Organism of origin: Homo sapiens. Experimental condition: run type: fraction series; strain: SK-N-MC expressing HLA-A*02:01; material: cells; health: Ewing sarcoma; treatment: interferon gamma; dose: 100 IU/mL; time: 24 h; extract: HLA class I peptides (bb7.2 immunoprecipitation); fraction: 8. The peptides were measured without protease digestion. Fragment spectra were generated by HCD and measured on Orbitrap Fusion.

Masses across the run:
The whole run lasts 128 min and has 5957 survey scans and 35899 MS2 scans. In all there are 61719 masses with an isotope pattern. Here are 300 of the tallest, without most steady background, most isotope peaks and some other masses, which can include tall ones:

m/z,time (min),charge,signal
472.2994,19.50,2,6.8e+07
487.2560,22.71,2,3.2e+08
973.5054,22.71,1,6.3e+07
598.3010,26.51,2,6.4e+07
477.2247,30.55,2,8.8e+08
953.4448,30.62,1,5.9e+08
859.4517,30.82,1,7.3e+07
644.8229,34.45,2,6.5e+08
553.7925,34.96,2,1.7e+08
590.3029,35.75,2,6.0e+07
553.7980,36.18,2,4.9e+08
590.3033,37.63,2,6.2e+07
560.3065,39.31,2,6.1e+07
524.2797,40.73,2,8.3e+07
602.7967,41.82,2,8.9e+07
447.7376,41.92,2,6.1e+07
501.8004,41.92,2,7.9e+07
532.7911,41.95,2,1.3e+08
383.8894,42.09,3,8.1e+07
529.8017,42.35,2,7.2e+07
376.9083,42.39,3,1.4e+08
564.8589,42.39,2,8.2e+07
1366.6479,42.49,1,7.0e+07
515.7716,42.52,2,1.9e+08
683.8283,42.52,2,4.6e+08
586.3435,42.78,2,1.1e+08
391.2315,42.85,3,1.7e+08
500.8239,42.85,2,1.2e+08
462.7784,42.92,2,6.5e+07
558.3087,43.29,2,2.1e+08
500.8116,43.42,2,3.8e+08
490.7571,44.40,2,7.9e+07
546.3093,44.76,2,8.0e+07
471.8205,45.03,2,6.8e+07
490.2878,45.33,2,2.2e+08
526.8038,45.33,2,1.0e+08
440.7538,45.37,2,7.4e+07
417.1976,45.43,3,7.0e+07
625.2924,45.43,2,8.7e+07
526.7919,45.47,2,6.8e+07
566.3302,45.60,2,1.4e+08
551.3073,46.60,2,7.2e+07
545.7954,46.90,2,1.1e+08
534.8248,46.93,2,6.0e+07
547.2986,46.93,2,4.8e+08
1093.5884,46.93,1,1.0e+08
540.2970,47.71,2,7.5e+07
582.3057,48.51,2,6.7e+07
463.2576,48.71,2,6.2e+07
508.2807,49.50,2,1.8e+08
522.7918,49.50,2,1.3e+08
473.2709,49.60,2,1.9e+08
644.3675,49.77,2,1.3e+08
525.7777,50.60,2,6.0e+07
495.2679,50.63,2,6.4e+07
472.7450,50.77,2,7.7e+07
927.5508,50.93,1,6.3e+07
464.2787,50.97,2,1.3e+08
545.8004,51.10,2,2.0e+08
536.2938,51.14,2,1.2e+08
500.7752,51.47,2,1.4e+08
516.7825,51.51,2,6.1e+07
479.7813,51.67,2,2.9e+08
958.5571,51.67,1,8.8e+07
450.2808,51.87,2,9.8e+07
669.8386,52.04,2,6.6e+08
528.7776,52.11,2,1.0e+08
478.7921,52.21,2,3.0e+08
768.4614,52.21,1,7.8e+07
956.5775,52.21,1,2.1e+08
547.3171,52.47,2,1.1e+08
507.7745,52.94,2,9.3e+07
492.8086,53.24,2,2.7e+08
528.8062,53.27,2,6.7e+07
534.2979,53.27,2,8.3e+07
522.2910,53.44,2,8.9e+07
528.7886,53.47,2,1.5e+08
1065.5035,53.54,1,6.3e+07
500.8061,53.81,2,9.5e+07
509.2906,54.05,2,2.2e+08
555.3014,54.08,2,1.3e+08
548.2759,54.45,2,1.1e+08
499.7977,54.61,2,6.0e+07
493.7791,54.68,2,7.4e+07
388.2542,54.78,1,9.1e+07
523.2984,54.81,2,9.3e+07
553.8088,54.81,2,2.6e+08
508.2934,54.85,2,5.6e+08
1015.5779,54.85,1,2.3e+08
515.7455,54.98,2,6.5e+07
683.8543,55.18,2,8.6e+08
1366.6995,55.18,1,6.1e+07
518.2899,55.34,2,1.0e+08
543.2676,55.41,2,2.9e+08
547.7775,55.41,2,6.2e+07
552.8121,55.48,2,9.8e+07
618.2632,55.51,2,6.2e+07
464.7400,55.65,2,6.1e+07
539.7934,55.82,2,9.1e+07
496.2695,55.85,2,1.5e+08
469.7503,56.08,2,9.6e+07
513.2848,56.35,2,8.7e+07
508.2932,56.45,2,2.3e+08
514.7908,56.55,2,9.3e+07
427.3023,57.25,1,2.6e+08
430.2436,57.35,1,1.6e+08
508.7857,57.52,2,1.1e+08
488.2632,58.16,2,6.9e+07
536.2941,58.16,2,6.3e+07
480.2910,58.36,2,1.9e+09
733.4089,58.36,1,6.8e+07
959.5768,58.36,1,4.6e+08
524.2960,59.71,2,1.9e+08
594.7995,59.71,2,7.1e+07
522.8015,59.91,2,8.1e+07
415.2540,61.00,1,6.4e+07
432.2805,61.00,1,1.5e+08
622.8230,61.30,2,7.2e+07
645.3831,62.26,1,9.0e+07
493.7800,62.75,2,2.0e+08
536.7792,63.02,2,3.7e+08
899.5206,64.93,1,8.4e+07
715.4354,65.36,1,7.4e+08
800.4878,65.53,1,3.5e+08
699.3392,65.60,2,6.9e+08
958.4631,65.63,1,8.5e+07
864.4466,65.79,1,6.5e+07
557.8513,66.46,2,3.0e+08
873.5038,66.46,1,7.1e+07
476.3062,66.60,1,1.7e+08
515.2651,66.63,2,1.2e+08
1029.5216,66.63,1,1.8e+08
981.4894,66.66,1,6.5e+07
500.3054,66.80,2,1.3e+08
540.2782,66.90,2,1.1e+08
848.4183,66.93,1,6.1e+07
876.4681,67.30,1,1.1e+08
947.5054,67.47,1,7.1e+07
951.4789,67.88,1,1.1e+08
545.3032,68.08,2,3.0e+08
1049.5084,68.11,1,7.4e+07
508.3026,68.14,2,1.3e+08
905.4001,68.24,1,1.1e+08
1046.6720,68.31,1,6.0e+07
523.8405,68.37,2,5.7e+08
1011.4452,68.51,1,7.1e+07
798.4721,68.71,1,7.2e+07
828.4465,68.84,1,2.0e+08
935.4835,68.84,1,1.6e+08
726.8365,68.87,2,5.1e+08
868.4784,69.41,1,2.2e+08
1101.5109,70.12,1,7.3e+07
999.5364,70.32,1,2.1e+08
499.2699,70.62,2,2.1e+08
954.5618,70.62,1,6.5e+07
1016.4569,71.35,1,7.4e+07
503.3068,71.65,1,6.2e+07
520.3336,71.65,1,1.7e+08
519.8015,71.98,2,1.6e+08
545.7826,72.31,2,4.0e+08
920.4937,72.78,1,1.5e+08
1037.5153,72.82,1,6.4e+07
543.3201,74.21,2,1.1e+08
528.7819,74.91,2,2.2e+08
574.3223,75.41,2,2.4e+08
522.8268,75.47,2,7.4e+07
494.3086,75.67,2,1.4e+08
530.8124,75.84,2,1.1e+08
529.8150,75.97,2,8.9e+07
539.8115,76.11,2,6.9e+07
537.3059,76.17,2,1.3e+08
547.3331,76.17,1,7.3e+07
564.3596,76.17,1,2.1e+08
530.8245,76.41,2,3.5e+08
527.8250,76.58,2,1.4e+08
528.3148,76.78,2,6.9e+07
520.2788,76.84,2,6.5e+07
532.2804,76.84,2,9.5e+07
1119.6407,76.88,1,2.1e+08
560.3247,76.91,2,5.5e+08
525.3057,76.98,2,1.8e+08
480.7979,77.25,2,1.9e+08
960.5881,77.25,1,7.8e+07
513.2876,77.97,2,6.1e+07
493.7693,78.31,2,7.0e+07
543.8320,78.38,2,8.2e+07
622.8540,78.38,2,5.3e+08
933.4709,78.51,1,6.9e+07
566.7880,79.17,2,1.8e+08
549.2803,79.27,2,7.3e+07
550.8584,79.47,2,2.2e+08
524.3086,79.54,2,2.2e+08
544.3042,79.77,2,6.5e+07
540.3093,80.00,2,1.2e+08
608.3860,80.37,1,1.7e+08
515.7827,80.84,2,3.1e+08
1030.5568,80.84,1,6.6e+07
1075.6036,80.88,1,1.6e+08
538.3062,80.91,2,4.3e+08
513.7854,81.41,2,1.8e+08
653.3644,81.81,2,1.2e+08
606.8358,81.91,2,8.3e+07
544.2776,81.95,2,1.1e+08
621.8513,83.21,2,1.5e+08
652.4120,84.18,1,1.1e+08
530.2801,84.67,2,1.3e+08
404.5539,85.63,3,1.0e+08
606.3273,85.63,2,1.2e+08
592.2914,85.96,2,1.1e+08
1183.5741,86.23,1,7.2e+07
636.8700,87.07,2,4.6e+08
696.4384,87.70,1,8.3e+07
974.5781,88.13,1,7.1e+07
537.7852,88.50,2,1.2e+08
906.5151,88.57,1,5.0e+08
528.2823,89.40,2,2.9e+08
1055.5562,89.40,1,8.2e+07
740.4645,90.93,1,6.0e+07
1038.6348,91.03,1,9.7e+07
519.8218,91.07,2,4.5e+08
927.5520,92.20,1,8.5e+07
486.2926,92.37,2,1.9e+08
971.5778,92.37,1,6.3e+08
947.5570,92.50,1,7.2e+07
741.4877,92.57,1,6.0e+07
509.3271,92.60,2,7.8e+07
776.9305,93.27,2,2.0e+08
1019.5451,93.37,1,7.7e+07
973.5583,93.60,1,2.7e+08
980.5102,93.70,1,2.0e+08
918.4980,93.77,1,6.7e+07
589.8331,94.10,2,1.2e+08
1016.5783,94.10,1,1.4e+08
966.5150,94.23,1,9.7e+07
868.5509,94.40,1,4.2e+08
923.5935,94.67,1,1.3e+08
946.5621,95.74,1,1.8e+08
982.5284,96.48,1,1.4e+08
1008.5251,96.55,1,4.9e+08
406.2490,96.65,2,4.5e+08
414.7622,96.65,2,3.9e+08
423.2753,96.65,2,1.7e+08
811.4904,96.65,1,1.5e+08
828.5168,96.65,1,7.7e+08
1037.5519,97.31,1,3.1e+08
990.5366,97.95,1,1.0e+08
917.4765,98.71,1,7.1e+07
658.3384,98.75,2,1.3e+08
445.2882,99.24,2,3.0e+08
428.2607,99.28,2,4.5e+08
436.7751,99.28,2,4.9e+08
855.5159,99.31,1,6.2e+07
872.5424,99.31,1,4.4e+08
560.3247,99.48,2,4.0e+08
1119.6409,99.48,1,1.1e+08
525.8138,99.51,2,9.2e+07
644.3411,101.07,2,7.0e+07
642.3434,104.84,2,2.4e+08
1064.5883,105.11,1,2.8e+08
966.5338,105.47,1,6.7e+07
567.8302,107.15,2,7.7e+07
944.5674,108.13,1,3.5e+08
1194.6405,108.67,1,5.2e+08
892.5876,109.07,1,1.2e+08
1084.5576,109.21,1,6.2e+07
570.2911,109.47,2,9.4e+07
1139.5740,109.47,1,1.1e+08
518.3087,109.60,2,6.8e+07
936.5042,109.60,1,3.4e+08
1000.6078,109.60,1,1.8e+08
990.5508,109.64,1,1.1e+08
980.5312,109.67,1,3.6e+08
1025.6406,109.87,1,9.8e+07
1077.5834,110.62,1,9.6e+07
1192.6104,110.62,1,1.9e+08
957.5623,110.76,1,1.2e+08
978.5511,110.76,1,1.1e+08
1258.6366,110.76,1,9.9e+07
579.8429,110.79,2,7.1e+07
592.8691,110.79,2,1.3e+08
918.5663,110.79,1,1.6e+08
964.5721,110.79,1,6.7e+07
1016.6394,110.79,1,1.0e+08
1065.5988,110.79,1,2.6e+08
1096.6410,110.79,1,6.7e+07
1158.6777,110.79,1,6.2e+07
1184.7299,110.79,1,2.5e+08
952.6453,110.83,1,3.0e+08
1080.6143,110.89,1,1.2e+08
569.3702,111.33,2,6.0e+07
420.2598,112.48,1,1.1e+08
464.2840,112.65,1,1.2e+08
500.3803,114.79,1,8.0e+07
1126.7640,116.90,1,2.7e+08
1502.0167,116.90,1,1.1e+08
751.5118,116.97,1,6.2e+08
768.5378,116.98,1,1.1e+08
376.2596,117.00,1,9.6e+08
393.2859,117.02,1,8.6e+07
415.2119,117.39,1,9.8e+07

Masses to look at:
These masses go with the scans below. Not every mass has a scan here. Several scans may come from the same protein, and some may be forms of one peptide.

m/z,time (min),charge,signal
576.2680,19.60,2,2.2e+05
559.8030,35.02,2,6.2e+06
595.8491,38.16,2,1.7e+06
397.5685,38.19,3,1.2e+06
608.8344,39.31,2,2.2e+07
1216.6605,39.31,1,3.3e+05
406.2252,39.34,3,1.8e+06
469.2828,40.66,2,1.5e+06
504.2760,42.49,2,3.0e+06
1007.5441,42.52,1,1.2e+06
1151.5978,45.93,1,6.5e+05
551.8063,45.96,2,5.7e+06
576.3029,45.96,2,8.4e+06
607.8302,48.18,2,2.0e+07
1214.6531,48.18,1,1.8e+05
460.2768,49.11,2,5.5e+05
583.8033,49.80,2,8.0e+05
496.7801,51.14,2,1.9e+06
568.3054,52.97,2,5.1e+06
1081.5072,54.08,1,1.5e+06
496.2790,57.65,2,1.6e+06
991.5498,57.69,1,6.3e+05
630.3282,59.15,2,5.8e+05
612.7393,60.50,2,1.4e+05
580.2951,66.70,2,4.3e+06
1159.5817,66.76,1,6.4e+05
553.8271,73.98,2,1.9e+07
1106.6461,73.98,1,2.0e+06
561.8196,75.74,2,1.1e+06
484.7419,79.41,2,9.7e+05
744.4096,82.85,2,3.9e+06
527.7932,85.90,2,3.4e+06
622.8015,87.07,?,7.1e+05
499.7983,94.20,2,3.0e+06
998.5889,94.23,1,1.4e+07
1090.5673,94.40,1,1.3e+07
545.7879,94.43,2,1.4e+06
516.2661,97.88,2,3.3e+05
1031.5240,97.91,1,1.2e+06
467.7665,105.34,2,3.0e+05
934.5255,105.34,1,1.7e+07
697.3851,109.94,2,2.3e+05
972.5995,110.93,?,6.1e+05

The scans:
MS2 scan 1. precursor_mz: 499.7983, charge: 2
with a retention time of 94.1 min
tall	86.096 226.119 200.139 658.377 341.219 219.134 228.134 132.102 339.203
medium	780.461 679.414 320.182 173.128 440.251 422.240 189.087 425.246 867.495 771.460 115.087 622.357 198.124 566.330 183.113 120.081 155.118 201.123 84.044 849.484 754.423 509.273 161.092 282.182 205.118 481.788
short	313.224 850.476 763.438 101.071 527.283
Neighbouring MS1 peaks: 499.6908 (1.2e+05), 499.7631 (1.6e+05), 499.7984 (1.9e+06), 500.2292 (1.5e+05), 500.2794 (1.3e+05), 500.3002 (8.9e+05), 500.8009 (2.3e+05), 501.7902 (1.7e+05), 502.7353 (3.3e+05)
Ranked matches: {"NLIPQITSI": "high"}
Peaks accounted for: 84.04 Imm-Q-NH3; 86.10 Imm-L/I; 101.07 Imm-Q; 132.10 y1; 161.09 internal TS-CO; 189.09 internal TS; 198.12 internal PQ-CO; 200.14 a2; 201.12 y2-H2O; 219.13 y2; 226.12 internal PQ; 228.13 b2; 313.22 a3; 320.18 y3; 339.20 internal IPQ; 341.22 b3; 440.25 internal PQIT; 527.28 internal PQITS; 566.33 b5; 658.38 y6; 679.41 b6; 763.44 b7-NH3; 771.46 y7; 780.46 b7; 849.48 b8-H2O; 850.48 b8-NH3; 867.50 b8

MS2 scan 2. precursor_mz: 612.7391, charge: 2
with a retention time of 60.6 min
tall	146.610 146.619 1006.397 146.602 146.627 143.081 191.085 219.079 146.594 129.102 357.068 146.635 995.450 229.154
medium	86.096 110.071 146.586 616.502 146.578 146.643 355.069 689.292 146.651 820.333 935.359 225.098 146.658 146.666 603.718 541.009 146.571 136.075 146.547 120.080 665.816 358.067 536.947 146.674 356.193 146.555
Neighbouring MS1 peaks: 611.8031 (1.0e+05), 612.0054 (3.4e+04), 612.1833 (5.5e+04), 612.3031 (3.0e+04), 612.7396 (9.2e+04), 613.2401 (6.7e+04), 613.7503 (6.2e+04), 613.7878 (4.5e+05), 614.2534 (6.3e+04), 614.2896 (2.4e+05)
Ranked matches: {"SMADMDMSHSL": "high"}
Peaks accounted for: 86.10 Imm-L/I; 110.07 Imm-H; 191.09 a2; 219.08 b2; 356.19 y3; 689.29 y6; 820.33 y7; 935.36 y8; 1006.40 y9

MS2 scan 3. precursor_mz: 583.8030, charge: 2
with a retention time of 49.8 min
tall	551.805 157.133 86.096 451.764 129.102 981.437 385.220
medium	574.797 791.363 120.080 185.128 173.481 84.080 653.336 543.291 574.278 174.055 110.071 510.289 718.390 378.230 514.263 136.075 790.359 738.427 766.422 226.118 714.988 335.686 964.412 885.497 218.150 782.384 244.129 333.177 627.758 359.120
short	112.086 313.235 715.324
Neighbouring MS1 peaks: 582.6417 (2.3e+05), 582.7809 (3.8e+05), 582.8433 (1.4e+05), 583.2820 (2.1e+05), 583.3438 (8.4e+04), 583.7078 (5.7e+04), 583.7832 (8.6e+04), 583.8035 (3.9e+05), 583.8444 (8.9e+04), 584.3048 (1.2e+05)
Ranked matches: {"RLDERIFAM(ox)": "fairly high"}
Peaks accounted for: 86.10 Imm-L/I; 112.09 Imm-R-NH3; 120.08 Imm-F; 335.69 b5++; 385.22 b3; 514.26 b4; 551.81 parent-CH4SO++; 574.80 parent-H2O++; 718.39 y6-CH4SO; 766.42 b6-NH3; 782.38 y6

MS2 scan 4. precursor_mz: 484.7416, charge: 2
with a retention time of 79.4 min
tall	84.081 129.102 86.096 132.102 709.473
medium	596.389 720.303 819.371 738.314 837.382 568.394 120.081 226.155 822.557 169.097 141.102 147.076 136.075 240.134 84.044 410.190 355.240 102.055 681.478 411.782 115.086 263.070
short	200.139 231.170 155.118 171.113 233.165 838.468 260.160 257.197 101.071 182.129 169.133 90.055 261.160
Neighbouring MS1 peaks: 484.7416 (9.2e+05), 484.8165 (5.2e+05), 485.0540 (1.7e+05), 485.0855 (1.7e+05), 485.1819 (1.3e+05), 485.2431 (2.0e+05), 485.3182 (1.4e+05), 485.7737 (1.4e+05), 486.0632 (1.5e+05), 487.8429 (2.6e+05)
Ranked matches: {"FLM(ox)DAGSVL": "medium"}
Peaks accounted for: 86.10 Imm-L/I; 120.08 Imm-F; 132.10 y1; 231.17 y2; 233.17 a2; 261.16 b2; 720.30 b7-H2O; 738.31 b7; 819.37 b8-H2O; 837.38 b8

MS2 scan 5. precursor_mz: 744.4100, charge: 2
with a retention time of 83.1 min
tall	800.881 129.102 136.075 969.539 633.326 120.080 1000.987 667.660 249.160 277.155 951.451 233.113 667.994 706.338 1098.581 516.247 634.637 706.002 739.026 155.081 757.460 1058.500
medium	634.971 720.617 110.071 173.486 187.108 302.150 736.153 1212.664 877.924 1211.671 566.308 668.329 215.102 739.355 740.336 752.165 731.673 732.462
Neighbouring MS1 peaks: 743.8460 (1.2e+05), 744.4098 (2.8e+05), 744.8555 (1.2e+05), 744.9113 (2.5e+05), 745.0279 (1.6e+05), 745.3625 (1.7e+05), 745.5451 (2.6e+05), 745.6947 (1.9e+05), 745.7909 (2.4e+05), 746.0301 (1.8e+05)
Ranked matches: {"YLIEPDVELQRI": "fairly high"}
Peaks accounted for: 136.08 Imm-Y; 249.16 a2; 277.16 b2; 757.46 y6; 969.54 y8; 1098.58 y9; 1211.67 y10; 1212.66 y10 iso1

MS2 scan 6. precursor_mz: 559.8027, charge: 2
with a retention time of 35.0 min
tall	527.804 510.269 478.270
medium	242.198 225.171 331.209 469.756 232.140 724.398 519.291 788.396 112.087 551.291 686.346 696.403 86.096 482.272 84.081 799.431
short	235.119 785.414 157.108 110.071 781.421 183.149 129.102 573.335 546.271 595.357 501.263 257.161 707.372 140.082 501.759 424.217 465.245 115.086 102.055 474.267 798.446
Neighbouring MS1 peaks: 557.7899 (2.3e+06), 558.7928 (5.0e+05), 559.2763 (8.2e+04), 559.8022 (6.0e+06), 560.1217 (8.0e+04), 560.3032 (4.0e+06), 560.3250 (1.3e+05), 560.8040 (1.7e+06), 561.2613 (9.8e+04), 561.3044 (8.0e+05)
Ranked matches: {"RIM(ox)ELEGRV": "fairly high"}
Peaks accounted for: 86.10 Imm-L/I; 102.06 Imm-E; 112.09 Imm-R-NH3; 242.20 a2; 257.16 y2-NH3; 331.21 y3; 482.27 b4-CH4SO; 501.26 b8++; 527.80 parent-CH4SO++; 546.27 b4; 551.29 parent-NH3++; 573.34 y5; 595.36 b5-CH4SO; 724.40 b6-CH4SO; 781.42 b7-CH4SO; 785.41 y7-CH4SO; 788.40 b6

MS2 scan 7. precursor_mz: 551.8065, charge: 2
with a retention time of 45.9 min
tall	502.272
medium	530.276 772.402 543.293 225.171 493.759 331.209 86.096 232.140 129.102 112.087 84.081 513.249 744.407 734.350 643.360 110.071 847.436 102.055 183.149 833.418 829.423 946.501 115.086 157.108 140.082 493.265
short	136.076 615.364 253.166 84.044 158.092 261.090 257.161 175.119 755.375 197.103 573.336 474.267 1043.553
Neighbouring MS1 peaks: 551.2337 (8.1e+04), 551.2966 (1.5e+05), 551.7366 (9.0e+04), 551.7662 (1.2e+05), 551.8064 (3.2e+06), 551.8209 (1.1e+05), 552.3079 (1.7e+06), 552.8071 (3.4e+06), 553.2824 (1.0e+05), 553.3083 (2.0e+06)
Compared with scan 6, this peptide measures about 15.99 Da lighter. Recurring here: scan 6's y3 and y5. Moved by the same mass, divided by the ion's charge: scan 6's b4 to 530.28, b6 to 772.40, b8++ to 493.27.
Ranked matches: {"RIMELEGRV": "high"}
Peaks accounted for: 84.04 Imm-E-H2O; 86.10 Imm-L/I; 102.06 Imm-E; 112.09 Imm-R-NH3; 253.17 b2-NH3; 257.16 y2-NH3; 331.21 y3; 493.27 b8++; 513.25 b4-NH3; 530.28 b4; 543.29 parent-NH3++; 573.34 y5; 615.36 a5; 643.36 b5; 744.41 a6; 755.38 b6-NH3; 772.40 b6; 829.42 b7; 833.42 y7; 946.50 y8

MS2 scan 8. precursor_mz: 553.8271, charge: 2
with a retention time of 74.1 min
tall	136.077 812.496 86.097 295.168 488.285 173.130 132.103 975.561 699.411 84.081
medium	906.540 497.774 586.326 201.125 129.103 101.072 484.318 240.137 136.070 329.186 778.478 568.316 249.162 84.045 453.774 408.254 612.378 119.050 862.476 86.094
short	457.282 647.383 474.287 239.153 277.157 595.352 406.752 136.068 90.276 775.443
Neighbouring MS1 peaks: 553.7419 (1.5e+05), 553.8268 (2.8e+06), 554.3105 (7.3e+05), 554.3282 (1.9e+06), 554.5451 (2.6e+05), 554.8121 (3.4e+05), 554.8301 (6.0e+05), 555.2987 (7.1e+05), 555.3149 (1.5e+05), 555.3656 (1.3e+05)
Ranked matches: {"SLQKEILYL": "high"}
Peaks accounted for: 84.05 Imm-E-H2O; 84.08 Imm-K-NH3; 86.10 Imm-L/I; 101.07 Imm-Q; 132.10 y1; 136.08 Imm-Y; 173.13 a2; 201.13 b2; 277.16 y2-H2O; 295.17 y2; 329.19 b3; 406.75 b7++; 408.25 y3; 453.77 y7++; 457.28 b4; 484.32 internal KEIL; 488.29 b8++; 568.32 b5-H2O; 586.33 b5; 699.41 b6; 778.48 y6; 812.50 b7; 906.54 y7; 975.56 b8

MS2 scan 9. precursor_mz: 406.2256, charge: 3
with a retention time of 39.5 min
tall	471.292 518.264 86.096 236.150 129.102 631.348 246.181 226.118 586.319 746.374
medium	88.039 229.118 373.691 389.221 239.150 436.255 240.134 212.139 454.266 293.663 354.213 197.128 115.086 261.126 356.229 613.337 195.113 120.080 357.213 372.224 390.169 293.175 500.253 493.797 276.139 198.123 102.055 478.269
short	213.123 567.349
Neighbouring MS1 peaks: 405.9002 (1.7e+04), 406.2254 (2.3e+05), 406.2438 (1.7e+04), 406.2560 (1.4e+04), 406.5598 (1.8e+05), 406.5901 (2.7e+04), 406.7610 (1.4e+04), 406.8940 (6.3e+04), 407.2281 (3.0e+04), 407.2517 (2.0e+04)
Ranked matches: {"KM(ox)LEIDPQKV": "high"}
Peaks accounted for: 86.10 Imm-L/I; 88.04 Imm-D; 102.06 Imm-E; 195.11 b3++; 198.12 internal PQ-CO; 212.14 b2-CH4SO; 226.12 internal PQ; 229.12 internal ID; 236.15 y4++; 246.18 y2; 261.13 internal M(ox)L; 276.14 b2; 293.66 y5++; 354.21 internal PQK; 356.23 y3-H2O; 357.21 y3-NH3; 373.69 b6++; 389.22 b3; 390.17 internal M(ox)LE; 454.27 y4-NH3; 471.29 y4; 500.25 b4-H2O; 518.26 b4; 567.35 b5-CH4SO; 586.32 y5; 613.34 b5-H2O; 631.35 b5; 746.37 b6

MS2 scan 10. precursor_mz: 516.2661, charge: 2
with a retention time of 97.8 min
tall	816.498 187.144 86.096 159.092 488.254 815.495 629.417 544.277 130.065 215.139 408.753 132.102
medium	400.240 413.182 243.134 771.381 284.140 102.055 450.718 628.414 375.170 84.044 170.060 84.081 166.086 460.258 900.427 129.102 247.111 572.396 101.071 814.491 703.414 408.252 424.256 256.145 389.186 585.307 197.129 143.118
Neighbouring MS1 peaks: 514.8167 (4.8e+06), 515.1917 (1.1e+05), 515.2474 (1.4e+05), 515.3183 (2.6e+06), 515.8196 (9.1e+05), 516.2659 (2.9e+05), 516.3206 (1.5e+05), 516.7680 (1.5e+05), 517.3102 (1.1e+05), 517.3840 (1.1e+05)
Ranked matches: {"VM(ox)AGIPWEL": "high"}
Peaks accounted for: 84.04 Imm-E-H2O; 86.10 Imm-L/I; 102.06 Imm-E; 132.10 y1; 159.09 Imm-W; 243.13 y2-H2O; 247.11 b2; 375.17 b4; 389.19 internal M(ox)AGI; 413.18 internal PWE; 424.26 b5-CH4SO; 460.26 a5; 488.25 b5; 544.28 y4; 585.31 b6; 771.38 b7; 900.43 b8

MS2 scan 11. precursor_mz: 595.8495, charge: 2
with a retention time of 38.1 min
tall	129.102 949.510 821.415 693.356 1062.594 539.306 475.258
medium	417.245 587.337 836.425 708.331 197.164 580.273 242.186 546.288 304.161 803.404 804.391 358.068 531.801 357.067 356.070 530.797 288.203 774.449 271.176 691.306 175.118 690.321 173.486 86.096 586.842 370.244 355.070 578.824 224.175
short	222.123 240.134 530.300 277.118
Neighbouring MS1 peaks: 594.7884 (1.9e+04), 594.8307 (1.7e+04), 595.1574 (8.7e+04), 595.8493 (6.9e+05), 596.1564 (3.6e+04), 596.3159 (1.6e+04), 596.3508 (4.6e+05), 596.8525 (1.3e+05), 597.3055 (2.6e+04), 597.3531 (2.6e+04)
Ranked matches: {"KLKQFEERL": "high"}
Peaks accounted for: 86.10 Imm-L/I; 224.18 b2-H2O; 242.19 b2; 271.18 y2-NH3; 277.12 internal FE; 288.20 y2; 370.24 internal LKQ; 417.25 y3; 475.26 y7++; 530.30 b8++; 531.80 y8++; 546.29 y4; 586.84 parent-H2O++; 587.34 parent-NH3++; 693.36 y5; 774.45 b6; 803.40 y6-H2O; 804.39 y6-NH3; 821.42 y6; 949.51 y7; 1062.59 y8

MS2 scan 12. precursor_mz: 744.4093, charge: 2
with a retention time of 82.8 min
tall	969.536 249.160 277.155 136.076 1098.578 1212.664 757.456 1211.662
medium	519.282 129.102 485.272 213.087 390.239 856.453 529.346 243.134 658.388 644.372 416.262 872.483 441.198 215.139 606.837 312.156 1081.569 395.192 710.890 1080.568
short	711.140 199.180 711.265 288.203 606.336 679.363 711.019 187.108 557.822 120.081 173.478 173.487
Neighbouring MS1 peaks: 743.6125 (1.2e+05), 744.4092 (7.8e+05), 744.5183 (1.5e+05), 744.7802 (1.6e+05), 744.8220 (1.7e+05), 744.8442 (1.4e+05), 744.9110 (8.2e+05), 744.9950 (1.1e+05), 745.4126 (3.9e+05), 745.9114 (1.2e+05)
The same precursor as scan 5 and at about the same time. Shared peaks include scan 5's b2, y6, y8, y9 and y10.
Ranked matches: {"YLIEPDVELQRI": "high"}
Peaks accounted for: 136.08 Imm-Y; 213.09 internal PD; 215.14 internal IE-CO; 243.13 internal IE; 249.16 a2; 277.16 b2; 288.20 y2; 312.16 internal PDV; 390.24 b3; 416.26 y3; 441.20 internal EPDV; 485.27 y8++; 519.28 b4; 529.35 y4; 606.34 y10++; 606.84 y10++ iso1; 658.39 y5; 757.46 y6; 872.48 y7; 969.54 y8; 1080.57 y9-H2O; 1081.57 y9-H2O iso1; 1098.58 y9; 1211.66 y10; 1212.66 y10 iso1

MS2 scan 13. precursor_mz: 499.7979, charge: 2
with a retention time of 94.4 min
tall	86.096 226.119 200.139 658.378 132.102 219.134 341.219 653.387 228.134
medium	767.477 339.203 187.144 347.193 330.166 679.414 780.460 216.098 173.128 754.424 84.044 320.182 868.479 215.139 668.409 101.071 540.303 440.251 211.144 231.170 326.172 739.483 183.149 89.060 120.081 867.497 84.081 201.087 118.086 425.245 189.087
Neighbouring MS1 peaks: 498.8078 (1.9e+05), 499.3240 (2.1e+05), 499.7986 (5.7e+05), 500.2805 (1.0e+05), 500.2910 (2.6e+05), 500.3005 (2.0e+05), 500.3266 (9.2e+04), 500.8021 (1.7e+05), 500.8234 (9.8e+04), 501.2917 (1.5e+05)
The same precursor as scan 1 and at about the same time. The peaks in common include that scan's b3, b6, b7, b8, y1, y2, y3 and y6.
Ranked matches: {"NLIPQITSI": "high"}
Peaks accounted for: 84.04 Imm-Q-NH3; 86.10 Imm-L/I; 101.07 Imm-Q; 132.10 y1; 183.15 internal IP-CO; 187.14 internal IT-CO; 189.09 internal TS; 200.14 a2; 211.14 internal IP; 215.14 internal IT; 219.13 y2; 226.12 internal PQ; 228.13 b2; 320.18 y3; 339.20 internal IPQ; 341.22 b3; 440.25 internal PQIT; 658.38 y6; 679.41 b6; 780.46 b7; 867.50 b8

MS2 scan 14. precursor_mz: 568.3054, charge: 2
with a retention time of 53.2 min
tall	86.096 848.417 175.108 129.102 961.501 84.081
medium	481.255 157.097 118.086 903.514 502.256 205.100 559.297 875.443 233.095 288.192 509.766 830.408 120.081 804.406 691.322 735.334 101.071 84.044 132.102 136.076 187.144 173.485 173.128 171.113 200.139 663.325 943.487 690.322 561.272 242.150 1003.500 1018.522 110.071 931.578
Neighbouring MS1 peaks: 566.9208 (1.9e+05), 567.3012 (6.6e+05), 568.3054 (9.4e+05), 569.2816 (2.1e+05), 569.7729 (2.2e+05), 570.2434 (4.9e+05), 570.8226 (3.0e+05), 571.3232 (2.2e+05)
Ranked matches: {"TMAKESSIIGV": "high"}
Peaks accounted for: 84.04 Imm-E-H2O; 84.08 Imm-K-NH3; 86.10 Imm-L/I; 118.09 y1; 157.10 y2-H2O; 171.11 internal IG; 175.11 y2; 200.14 internal AK; 205.10 a2; 233.10 b2; 288.19 y3; 481.26 b9++; 509.77 b10++; 559.30 parent-H2O++; 561.27 b5; 735.33 b7; 830.41 b8-H2O; 848.42 b8; 903.51 y9; 943.49 b9-H2O; 961.50 b9; 1018.52 b10

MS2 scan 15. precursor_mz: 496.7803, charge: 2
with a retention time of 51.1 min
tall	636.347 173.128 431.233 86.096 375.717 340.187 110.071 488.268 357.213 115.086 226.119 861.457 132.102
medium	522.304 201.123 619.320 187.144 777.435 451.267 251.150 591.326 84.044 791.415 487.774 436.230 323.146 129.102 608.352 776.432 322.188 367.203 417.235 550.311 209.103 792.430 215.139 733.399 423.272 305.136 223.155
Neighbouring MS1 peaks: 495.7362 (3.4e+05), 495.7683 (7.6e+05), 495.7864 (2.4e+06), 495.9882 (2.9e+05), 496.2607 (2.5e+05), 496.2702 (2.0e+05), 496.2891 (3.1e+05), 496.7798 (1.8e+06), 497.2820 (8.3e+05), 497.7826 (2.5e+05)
Ranked matches: {"SILHANPQL": "high"}
Peaks accounted for: 84.04 Imm-Q-NH3; 86.10 Imm-L/I; 110.07 Imm-H; 132.10 y1; 173.13 a2; 201.12 b2; 209.10 internal HA; 223.16 internal LH-CO; 226.12 internal PQ; 251.15 internal LH; 322.19 internal LHA; 323.15 internal HAN; 340.19 y3-NH3; 357.21 y3; 367.20 b7++; 423.27 a4; 431.23 b8++; 436.23 internal LHAN; 451.27 b4; 487.77 parent-H2O++; 488.27 parent-NH3++; 522.30 b5; 608.35 a6; 619.32 b6-NH3; 636.35 b6; 733.40 b7; 792.43 y7; 861.46 b8

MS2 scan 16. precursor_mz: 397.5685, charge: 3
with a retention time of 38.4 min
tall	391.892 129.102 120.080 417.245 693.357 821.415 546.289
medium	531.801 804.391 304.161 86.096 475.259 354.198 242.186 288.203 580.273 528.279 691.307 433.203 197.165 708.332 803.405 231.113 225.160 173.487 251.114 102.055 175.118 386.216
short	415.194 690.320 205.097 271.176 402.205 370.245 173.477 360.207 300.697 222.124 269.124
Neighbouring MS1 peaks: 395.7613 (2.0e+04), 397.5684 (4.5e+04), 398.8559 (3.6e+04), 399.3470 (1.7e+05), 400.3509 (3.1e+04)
The same neutral mass as scan 11, at another charge and at about the same time. The peaks in common include scan 11's b2, y2, y3, y4, y5, y6, y7++ and y8++.
Ranked matches: {"KLKQFEERL": "high"}
Peaks accounted for: 86.10 Imm-L/I; 102.06 Imm-E; 120.08 Imm-F; 225.16 b2-NH3; 242.19 b2; 271.18 y2-NH3; 288.20 y2; 370.25 internal LKQ; 391.89 parent-NH3+++; 402.21 y6-H2O++; 415.19 internal EER; 417.25 y3; 475.26 y7++; 528.28 y4-H2O; 531.80 y8++; 546.29 y4; 693.36 y5; 803.41 y6-H2O; 804.39 y6-NH3; 821.42 y6

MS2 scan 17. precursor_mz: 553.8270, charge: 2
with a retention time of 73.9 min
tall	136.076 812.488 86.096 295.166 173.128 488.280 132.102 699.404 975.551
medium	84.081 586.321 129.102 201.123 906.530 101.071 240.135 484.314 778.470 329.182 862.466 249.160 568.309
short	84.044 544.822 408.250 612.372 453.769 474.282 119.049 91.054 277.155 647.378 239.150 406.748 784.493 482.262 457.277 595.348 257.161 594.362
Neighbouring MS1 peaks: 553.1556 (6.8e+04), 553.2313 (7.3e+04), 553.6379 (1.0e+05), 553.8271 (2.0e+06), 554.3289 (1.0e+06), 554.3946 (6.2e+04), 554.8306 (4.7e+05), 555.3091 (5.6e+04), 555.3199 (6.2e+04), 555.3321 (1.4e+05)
The same precursor as scan 8 and at about the same time. The peaks in common include that scan's b8, b8++, y1, y2, y3, y6, y7 and y7++.
Ranked matches: {"SLQKEILYL": "high"}
Peaks accounted for: 84.04 Imm-E-H2O; 84.08 Imm-K-NH3; 86.10 Imm-L/I; 101.07 Imm-Q; 132.10 y1; 136.08 Imm-Y; 173.13 a2; 201.12 b2; 257.16 internal QK; 277.16 y2-H2O; 295.17 y2; 329.18 b3; 406.75 b7++; 408.25 y3; 453.77 y7++; 457.28 b4; 484.31 internal KEIL; 488.28 b8++; 544.82 parent-H2O++; 568.31 b5-H2O; 586.32 b5; 699.40 b6; 778.47 y6; 784.49 a7; 812.49 b7; 906.53 y7; 975.55 b8

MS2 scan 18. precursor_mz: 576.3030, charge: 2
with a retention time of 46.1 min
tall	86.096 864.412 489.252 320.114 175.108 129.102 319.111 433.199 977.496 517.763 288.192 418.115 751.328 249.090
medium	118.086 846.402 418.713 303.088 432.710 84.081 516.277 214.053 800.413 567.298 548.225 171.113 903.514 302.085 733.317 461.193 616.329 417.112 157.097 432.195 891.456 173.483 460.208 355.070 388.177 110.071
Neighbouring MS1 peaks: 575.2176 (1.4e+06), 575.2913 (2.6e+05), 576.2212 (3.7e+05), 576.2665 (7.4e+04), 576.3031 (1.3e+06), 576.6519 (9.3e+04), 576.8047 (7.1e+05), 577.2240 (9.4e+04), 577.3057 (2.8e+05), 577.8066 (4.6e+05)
Compared with scan 14, this peptide measures about 16.00 Da heavier. Recurring here: that scan's y1, y2, y3 and y9. Moved by the same mass, divided by the ion's charge: that scan's b2 to 249.09, b7 to 751.33, b8 to 864.41, b9 to 977.50, b9++ to 489.25.
Ranked matches: {"TM(ox)AKESSIIGV": "high"}
Peaks accounted for: 84.08 Imm-K-NH3; 86.10 Imm-L/I; 118.09 y1; 157.10 y2-H2O; 171.11 internal IG; 175.11 y2; 249.09 b2; 288.19 y3; 432.71 b8++; 489.25 b9++; 517.76 b10++; 567.30 parent-H2O++; 733.32 b7-H2O; 751.33 b7; 800.41 b8-CH4SO; 846.40 b8-H2O; 864.41 b8; 903.51 y9; 977.50 b9

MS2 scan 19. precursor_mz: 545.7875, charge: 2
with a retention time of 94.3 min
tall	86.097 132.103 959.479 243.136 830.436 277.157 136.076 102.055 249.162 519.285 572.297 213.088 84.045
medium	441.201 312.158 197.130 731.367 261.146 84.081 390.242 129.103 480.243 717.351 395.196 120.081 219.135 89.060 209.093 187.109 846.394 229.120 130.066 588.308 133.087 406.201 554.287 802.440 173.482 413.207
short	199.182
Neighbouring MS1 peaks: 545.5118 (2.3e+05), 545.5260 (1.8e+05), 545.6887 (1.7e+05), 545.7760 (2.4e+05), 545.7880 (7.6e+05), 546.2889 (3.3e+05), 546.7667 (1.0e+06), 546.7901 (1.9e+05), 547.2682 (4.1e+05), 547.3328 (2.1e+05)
Relative to scan 12, the neutral mass is about 397.24 Da lighter. Recurring here: scan 12's b2, b3 and b4. Shifted by that mass: that scan's y4 to 132.10 (y1 here), y5 to 261.15 (y2 here), y8 to 572.30 (y5 here).
Ranked matches: {"YLIEPDVEL": "high"}
Peaks accounted for: 84.05 Imm-E-H2O; 86.10 Imm-L/I; 102.06 Imm-E; 132.10 y1; 136.08 Imm-Y; 213.09 internal PD; 229.12 internal VE; 243.14 y2-H2O; 249.16 a2; 261.15 y2; 277.16 b2; 312.16 internal PDV; 390.24 b3; 441.20 internal EPDV; 519.29 b4; 554.29 y5-H2O; 572.30 y5; 731.37 b6; 802.44 a7; 830.44 b7; 959.48 b8

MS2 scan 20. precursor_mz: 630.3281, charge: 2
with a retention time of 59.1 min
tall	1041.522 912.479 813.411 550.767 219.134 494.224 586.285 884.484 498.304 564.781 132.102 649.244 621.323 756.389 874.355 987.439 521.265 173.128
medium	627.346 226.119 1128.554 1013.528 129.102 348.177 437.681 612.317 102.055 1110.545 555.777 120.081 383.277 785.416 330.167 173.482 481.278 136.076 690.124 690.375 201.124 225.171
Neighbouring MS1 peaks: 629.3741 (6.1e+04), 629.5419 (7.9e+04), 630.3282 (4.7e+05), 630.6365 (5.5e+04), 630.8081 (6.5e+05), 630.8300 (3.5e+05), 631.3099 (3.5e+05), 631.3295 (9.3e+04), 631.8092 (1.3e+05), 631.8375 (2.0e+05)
Ranked matches: {"RIIDEEGVESI": "high"}
Peaks accounted for: 102.06 Imm-E; 132.10 y1; 201.12 y2-H2O; 219.13 y2; 330.17 y3-H2O; 348.18 y3; 383.28 b3; 481.28 b4-NH3; 498.30 b4; 521.27 b9++; 555.78 b10-H2O++; 564.78 b10++; 621.32 parent-H2O++; 627.35 b5; 756.39 b6; 785.42 a7; 813.41 b7; 884.48 a8; 912.48 b8; 1013.53 a9; 1041.52 b9; 1110.55 b10-H2O; 1128.55 b10

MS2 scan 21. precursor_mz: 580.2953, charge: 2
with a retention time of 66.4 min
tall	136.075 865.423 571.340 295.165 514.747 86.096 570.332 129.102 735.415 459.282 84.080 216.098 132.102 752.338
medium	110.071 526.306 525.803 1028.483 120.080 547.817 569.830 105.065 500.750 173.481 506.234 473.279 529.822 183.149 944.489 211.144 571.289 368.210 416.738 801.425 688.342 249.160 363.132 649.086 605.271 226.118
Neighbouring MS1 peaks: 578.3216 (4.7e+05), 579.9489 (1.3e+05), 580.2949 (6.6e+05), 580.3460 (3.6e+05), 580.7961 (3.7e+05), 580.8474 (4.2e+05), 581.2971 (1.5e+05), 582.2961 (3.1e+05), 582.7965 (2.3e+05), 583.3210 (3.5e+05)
Ranked matches: {"SQM(ox)NKFLYL": "high"}
Peaks accounted for: 84.08 Imm-K-NH3; 86.10 Imm-L/I; 120.08 Imm-F; 132.10 y1; 136.08 Imm-Y; 216.10 b2; 295.17 y2; 363.13 b3; 506.23 b8-NH3++; 514.75 b8++; 571.29 parent-H2O++; 605.27 b5; 688.34 b6-CH4SO; 752.34 b6; 801.43 b7-CH4SO; 865.42 b7; 944.49 y7; 1028.48 b8

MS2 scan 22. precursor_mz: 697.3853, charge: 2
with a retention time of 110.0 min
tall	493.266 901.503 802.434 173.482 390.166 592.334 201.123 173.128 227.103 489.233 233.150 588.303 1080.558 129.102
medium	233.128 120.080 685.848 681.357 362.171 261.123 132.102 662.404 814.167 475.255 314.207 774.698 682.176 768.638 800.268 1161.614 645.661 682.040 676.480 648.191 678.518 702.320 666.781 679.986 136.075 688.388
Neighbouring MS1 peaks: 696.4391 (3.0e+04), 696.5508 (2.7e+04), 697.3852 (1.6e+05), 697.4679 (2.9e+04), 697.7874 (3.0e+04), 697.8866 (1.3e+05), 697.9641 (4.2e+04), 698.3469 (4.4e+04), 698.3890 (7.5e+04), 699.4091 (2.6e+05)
Ranked matches: {"SLLPEYVVPYTI": "high"}
Peaks accounted for: 132.10 y1; 136.08 Imm-Y; 173.13 a2; 201.12 b2; 227.10 internal PE; 233.13 internal PY-CO; 233.15 y2; 261.12 internal PY; 314.21 b3; 362.17 internal PYT; 390.17 internal PEY; 475.26 y4-H2O; 489.23 internal PEYV; 493.27 y4; 588.30 internal PEYVV; 592.33 y5; 802.43 b7; 901.50 b8; 1080.56 y9; 1161.61 b10

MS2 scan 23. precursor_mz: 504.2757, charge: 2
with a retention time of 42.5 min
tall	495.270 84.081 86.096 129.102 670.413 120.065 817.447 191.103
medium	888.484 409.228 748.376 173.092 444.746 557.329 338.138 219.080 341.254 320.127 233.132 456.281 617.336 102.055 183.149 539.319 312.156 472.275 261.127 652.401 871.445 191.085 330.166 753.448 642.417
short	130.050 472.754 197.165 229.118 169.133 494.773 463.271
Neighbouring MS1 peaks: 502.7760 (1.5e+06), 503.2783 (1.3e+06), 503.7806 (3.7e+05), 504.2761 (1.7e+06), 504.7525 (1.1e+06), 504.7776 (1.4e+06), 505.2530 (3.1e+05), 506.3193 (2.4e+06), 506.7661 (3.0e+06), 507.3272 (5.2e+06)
Ranked matches: {"KVLDTIM(ox)AT": "high"}
Peaks accounted for: 84.08 Imm-K-NH3; 86.10 Imm-L/I; 102.06 y1-H2O; 120.07 y1; 173.09 y2-H2O; 191.09 internal M(ox)A-CO; 191.10 y2; 219.08 internal M(ox)A; 229.12 internal LD; 233.13 internal IM(ox)-CO; 261.13 internal IM(ox); 312.16 internal LDT-H2O; 320.13 y3-H2O; 330.17 internal LDT; 338.14 y3; 341.25 b3; 409.23 b7++; 444.75 b8++; 456.28 b4; 472.28 parent-CH4SO++; 495.27 parent-H2O++; 539.32 b5-H2O; 557.33 b5; 642.42 a6; 652.40 b6-H2O; 670.41 b6; 753.45 b7-CH4SO; 817.45 b7; 888.48 b8

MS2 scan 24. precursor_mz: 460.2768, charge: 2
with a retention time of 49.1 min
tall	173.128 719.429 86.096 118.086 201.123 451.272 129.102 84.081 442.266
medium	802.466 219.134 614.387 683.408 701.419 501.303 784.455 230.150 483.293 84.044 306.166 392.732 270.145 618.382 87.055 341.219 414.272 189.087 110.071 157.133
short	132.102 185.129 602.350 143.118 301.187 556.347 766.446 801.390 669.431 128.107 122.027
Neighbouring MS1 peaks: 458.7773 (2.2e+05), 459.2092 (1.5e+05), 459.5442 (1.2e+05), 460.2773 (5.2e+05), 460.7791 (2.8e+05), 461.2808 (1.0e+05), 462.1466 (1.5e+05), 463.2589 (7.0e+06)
Ranked matches: {"SLTKALSTV": "high"}
Peaks accounted for: 84.08 Imm-K-NH3; 86.10 Imm-L/I; 118.09 y1; 157.13 internal AL-CO; 173.13 a2; 185.13 internal AL; 189.09 internal ST; 201.12 b2; 219.13 y2; 230.15 internal TK; 301.19 internal TKA; 306.17 y3; 392.73 b8-H2O++; 414.27 internal LTKA; 451.27 parent-H2O++; 483.29 b5-H2O; 501.30 b5; 614.39 b6; 618.38 y6; 683.41 b7-H2O; 701.42 b7; 719.43 y7; 784.46 b8-H2O; 802.47 b8

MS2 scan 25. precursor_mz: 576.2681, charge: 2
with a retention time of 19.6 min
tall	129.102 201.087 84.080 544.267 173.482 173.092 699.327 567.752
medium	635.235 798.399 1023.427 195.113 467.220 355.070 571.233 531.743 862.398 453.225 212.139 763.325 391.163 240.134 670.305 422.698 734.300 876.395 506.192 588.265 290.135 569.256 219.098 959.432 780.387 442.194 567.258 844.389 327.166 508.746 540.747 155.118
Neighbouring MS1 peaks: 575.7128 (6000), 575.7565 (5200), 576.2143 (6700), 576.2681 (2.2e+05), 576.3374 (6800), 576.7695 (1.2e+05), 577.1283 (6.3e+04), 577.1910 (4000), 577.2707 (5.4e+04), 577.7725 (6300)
Ranked matches: {"KM(ox)DDEKVAEA": "high"}
Peaks accounted for: 84.08 Imm-K-NH3; 201.09 y2-H2O; 212.14 b2-CH4SO; 219.10 y2; 290.14 y3; 327.17 b3-CH4SO; 391.16 b3; 422.70 b7-H2O++; 442.19 b4-CH4SO; 467.22 b8++; 506.19 b4; 531.74 b9++; 544.27 parent-CH4SO++; 567.26 parent-H2O++; 567.75 parent-NH3++; 571.23 b5-CH4SO; 635.24 b5; 699.33 b6-CH4SO; 763.33 b6; 798.40 b7-CH4SO; 844.39 b7-H2O; 862.40 b7; 876.40 y8; 959.43 y9-CH4SO; 1023.43 y9

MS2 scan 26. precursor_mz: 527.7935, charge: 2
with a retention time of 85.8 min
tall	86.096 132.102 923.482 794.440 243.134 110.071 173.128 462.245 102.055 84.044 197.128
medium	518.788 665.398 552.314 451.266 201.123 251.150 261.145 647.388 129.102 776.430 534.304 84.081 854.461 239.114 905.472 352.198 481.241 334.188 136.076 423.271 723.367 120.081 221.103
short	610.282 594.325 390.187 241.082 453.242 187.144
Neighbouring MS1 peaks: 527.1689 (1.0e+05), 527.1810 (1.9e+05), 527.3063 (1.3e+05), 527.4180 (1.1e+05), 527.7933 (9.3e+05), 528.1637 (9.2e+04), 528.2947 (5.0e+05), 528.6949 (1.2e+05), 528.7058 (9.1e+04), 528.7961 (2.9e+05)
Ranked matches: {"SLLHTLEEL": "high"}
Peaks accounted for: 84.04 Imm-E-H2O; 86.10 Imm-L/I; 102.06 Imm-E; 110.07 Imm-H; 132.10 y1; 173.13 a2; 201.12 b2; 221.10 internal HT-H2O; 239.11 internal HT; 243.13 y2-H2O; 251.15 internal LH; 261.15 y2; 334.19 internal LHT-H2O; 352.20 internal LHT; 390.19 y3; 423.27 a4; 451.27 b4; 453.24 b8-H2O++; 462.25 b8++; 481.24 internal HTLE; 518.79 parent-H2O++; 534.30 b5-H2O; 552.31 b5; 647.39 b6-H2O; 665.40 b6; 723.37 y6-H2O; 776.43 b7-H2O; 794.44 b7; 854.46 y7; 905.47 b8-H2O; 923.48 b8

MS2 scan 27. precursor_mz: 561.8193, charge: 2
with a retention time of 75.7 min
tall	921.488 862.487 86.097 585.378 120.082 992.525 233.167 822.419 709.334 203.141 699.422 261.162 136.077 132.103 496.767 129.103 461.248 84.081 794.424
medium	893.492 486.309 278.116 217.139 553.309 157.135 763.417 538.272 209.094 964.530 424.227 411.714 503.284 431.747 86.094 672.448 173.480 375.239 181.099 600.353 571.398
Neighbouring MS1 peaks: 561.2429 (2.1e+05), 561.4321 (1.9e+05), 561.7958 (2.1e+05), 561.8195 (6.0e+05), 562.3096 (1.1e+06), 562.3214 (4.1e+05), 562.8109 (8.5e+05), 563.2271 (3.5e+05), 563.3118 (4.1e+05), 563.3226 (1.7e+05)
Ranked matches: {"FLYNPLTRV": "high"}
Peaks accounted for: 86.10 Imm-L/I; 120.08 Imm-F; 136.08 Imm-Y; 233.17 a2; 261.16 b2; 278.12 internal YN; 375.24 y3; 424.23 b3; 431.75 y7++; 503.28 b8++; 538.27 b4; 553.31 parent-NH3++; 585.38 y5; 699.42 y6; 862.49 y7

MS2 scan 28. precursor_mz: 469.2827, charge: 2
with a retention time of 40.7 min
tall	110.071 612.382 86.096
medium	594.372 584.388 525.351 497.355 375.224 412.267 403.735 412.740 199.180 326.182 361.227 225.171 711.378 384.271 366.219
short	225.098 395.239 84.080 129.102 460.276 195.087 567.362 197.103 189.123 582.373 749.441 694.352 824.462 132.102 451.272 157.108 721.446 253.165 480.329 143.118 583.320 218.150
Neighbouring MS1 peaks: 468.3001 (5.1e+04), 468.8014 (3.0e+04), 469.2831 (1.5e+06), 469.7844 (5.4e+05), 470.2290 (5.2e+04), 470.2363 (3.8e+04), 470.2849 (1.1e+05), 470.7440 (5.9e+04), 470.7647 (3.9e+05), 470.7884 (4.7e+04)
Ranked matches: {"RLAAISHGL": "high"}
Peaks accounted for: 86.10 Imm-L/I; 110.07 Imm-H; 132.10 y1; 189.12 y2; 195.09 internal HG; 197.10 internal SH-CO; 225.10 internal SH; 253.17 b2-NH3; 326.18 y3; 366.22 b7-H2O++; 375.22 b7++; 384.27 a4; 395.24 b4-NH3; 403.74 b8++; 412.27 b4; 460.28 parent-H2O++; 497.36 a5; 525.35 b5; 584.39 a6; 594.37 b6-H2O; 612.38 b6; 721.45 a7; 749.44 b7

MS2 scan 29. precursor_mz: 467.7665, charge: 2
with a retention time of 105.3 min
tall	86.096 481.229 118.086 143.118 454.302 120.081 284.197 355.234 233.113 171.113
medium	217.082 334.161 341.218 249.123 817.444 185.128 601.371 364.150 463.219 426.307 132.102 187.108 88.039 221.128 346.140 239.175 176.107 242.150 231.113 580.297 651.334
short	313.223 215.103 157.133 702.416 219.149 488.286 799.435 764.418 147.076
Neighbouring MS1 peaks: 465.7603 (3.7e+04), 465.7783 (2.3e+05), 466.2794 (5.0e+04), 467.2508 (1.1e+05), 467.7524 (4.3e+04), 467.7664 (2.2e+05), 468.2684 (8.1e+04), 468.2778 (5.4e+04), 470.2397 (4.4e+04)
Ranked matches: {"GLIAVFTDV": "high"}
Peaks accounted for: 86.10 Imm-L/I; 88.04 Imm-D; 118.09 y1; 120.08 Imm-F; 143.12 a2; 157.13 internal IA-CO; 171.11 b2; 185.13 internal IA; 215.10 y2-H2O; 217.08 internal TD; 221.13 internal FT-CO; 231.11 internal FT-H2O; 233.11 y2; 249.12 internal FT; 284.20 b3; 334.16 y3; 346.14 internal FTD-H2O; 355.23 b4; 364.15 internal FTD; 426.31 a5; 454.30 b5; 463.22 y4-H2O; 481.23 y4; 580.30 y5; 601.37 b6; 651.33 y6; 702.42 b7; 764.42 y7; 799.44 b8-H2O; 817.44 b8

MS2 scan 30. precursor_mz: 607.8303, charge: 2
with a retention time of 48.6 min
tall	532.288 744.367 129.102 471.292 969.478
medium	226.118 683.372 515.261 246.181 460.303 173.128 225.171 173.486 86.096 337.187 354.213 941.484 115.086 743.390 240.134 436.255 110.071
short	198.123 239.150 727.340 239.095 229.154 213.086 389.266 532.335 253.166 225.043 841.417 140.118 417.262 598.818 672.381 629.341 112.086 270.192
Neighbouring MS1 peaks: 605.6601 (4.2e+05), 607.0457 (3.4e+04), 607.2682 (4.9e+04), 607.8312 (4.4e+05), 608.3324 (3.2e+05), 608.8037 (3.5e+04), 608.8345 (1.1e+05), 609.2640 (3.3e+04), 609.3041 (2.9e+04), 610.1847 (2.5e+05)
Ranked matches: {"RLFDPDPQKV": "high"}
Peaks accounted for: 86.10 Imm-L/I; 112.09 Imm-R-NH3; 198.12 internal PQ-CO; 213.09 internal DP; 226.12 internal PQ; 229.15 y2-NH3; 246.18 y2; 253.17 b2-NH3; 270.19 b2; 354.21 internal PQK; 389.27 a3; 417.26 b3; 471.29 y4; 515.26 b4-NH3; 532.29 b4; 598.82 parent-H2O++; 629.34 b5; 683.37 y6; 727.34 b6-NH3; 744.37 b6; 841.42 b7; 941.48 a8; 969.48 b8

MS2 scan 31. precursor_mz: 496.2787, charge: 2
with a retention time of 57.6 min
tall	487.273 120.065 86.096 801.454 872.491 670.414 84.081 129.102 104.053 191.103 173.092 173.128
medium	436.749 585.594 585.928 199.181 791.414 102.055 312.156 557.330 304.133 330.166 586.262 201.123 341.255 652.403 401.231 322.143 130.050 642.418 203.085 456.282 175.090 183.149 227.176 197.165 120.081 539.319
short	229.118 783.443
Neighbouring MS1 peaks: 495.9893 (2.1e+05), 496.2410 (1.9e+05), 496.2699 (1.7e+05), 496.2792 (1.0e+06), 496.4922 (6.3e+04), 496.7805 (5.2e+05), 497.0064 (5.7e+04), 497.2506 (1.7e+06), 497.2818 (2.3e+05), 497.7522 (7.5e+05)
Against scan 23, the neutral mass is about 15.99 Da lighter. Shared peaks include that scan's b3, b4, b5, b6, y1 and y2. Moved by the same mass, divided by the ion's charge: scan 23's b7 to 801.45, b7++ to 401.23, b8 to 872.49, b8++ to 436.75, y3 to 322.14.
Ranked matches: {"KVLDTIMAT": "high"}
Peaks accounted for: 84.08 Imm-K-NH3; 86.10 Imm-L/I; 102.06 y1-H2O; 104.05 Imm-M; 120.07 y1; 173.09 y2-H2O; 175.09 internal MA-CO; 191.10 y2; 201.12 internal LD-CO; 203.09 internal MA; 229.12 internal LD; 304.13 y3-H2O; 312.16 internal LDT-H2O; 322.14 y3; 330.17 internal LDT; 341.26 b3; 401.23 b7++; 436.75 b8++; 456.28 b4; 487.27 parent-H2O++; 539.32 b5-H2O; 557.33 b5; 642.42 a6; 652.40 b6-H2O; 670.41 b6; 783.44 b7-H2O; 801.45 b7; 872.49 b8

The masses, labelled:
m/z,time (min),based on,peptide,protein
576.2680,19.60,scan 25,KM(ox)DDEKVAEA,PDS5B
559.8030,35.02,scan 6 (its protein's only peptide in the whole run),RIM(ox)ELEGRV,GOLM1 (rests on one peptide)
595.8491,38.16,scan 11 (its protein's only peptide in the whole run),KLKQFEERL,EIF3A (rests on one peptide)
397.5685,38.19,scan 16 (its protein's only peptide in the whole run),KLKQFEERL,EIF3A (rests on one peptide)
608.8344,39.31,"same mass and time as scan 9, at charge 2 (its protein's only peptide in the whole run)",KM(ox)LEIDPQKV,ACAT1 (rests on one peptide)
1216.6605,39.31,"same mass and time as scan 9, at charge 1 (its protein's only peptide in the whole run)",KM(ox)LEIDPQKV,ACAT1 (rests on one peptide)
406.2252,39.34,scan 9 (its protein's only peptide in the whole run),KM(ox)LEIDPQKV,ACAT1 (rests on one peptide)
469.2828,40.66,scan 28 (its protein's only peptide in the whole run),RLAAISHGL,EVC (rests on one peptide)
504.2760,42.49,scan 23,KVLDTIM(ox)AT,PARP14
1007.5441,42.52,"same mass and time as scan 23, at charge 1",KVLDTIM(ox)AT,PARP14
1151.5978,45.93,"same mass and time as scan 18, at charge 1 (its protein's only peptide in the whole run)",TM(ox)AKESSIIGV,CRYZ (rests on one peptide)
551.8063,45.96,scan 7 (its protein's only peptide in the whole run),RIMELEGRV,GOLM1 (rests on one peptide)
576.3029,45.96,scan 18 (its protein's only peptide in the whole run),TM(ox)AKESSIIGV,CRYZ (rests on one peptide)
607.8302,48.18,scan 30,RLFDPDPQKV,ARMC8
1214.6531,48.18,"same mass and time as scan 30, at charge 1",RLFDPDPQKV,ARMC8
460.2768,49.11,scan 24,SLTKALSTV,PCNT
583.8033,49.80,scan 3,RLDERIFAM(ox),SEC24A
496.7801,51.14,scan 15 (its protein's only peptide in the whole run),SILHANPQL,EP300 (rests on one peptide)
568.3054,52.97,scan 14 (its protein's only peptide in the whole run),TMAKESSIIGV,CRYZ (rests on one peptide)
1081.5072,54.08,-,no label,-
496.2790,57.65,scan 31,KVLDTIMAT,PARP14
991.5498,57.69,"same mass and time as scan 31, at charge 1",KVLDTIMAT,PARP14
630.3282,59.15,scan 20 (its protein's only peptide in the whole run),RIIDEEGVESI,KIF21A (rests on one peptide)
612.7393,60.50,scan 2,SMADMDMSHSL,ATG2B
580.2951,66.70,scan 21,SQM(ox)NKFLYL,ATG2B
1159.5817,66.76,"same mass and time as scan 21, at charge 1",SQM(ox)NKFLYL,ATG2B
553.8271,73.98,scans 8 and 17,SLQKEILYL,ATG2B
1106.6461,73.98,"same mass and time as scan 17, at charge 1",SLQKEILYL,ATG2B
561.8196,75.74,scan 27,FLYNPLTRV,SEC24A
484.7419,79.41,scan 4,FLM(ox)DAGSVL (uncertain),"SEC24A, if the peptide is right"
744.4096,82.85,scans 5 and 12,YLIEPDVELQRI,ARMC8
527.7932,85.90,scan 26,SLLHTLEEL,PCNT
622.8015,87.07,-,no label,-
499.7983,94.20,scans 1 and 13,NLIPQITSI,CUTA
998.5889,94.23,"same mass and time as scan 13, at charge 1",NLIPQITSI,CUTA
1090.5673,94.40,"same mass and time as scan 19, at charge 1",YLIEPDVEL,ARMC8
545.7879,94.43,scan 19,YLIEPDVEL,ARMC8
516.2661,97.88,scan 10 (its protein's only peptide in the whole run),VM(ox)AGIPWEL,ACO2 (rests on one peptide)
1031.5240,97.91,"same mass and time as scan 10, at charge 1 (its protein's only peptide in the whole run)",VM(ox)AGIPWEL,ACO2 (rests on one peptide)
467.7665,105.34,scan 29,GLIAVFTDV,ATG2B
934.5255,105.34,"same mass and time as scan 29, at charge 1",GLIAVFTDV,ATG2B
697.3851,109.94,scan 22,SLLPEYVVPYTI,PDS5B
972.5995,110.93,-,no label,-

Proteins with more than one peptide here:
- Scans 2, 8, 17, 21 and 29: 4 peptides of Autophagy-related protein 2 homolog B (ATG2B, Q96BY7). These scans cover residues 409-419, 774-782, 1061-1069 and 1657-1665 of its 2078 residues.
- Scans 3 and 27: 2 peptides of Protein transport protein Sec24A (SEC24A, O95486). These scans cover residues 465-473 and 919-927 of its 1093 residues. Scan 4 may belong here too.
- Scans 5, 12, 19 and 30: 3 peptides of Armadillo repeat-containing protein 8 (ARMC8, Q8IUR7). These scans cover residues 27-36 and 306-317 of its 673 residues.
- Scans 22 and 25: 2 peptides of Sister chromatid cohesion protein PDS5 homolog B (PDS5B, Q9NTI5). These scans cover residues 678-687 and 985-996 of its 1447 residues.
- Scans 24 and 26: 2 peptides of Pericentrin (PCNT, O95613). These scans cover residues 3014-3022 and 3054-3062 of its 3336 residues.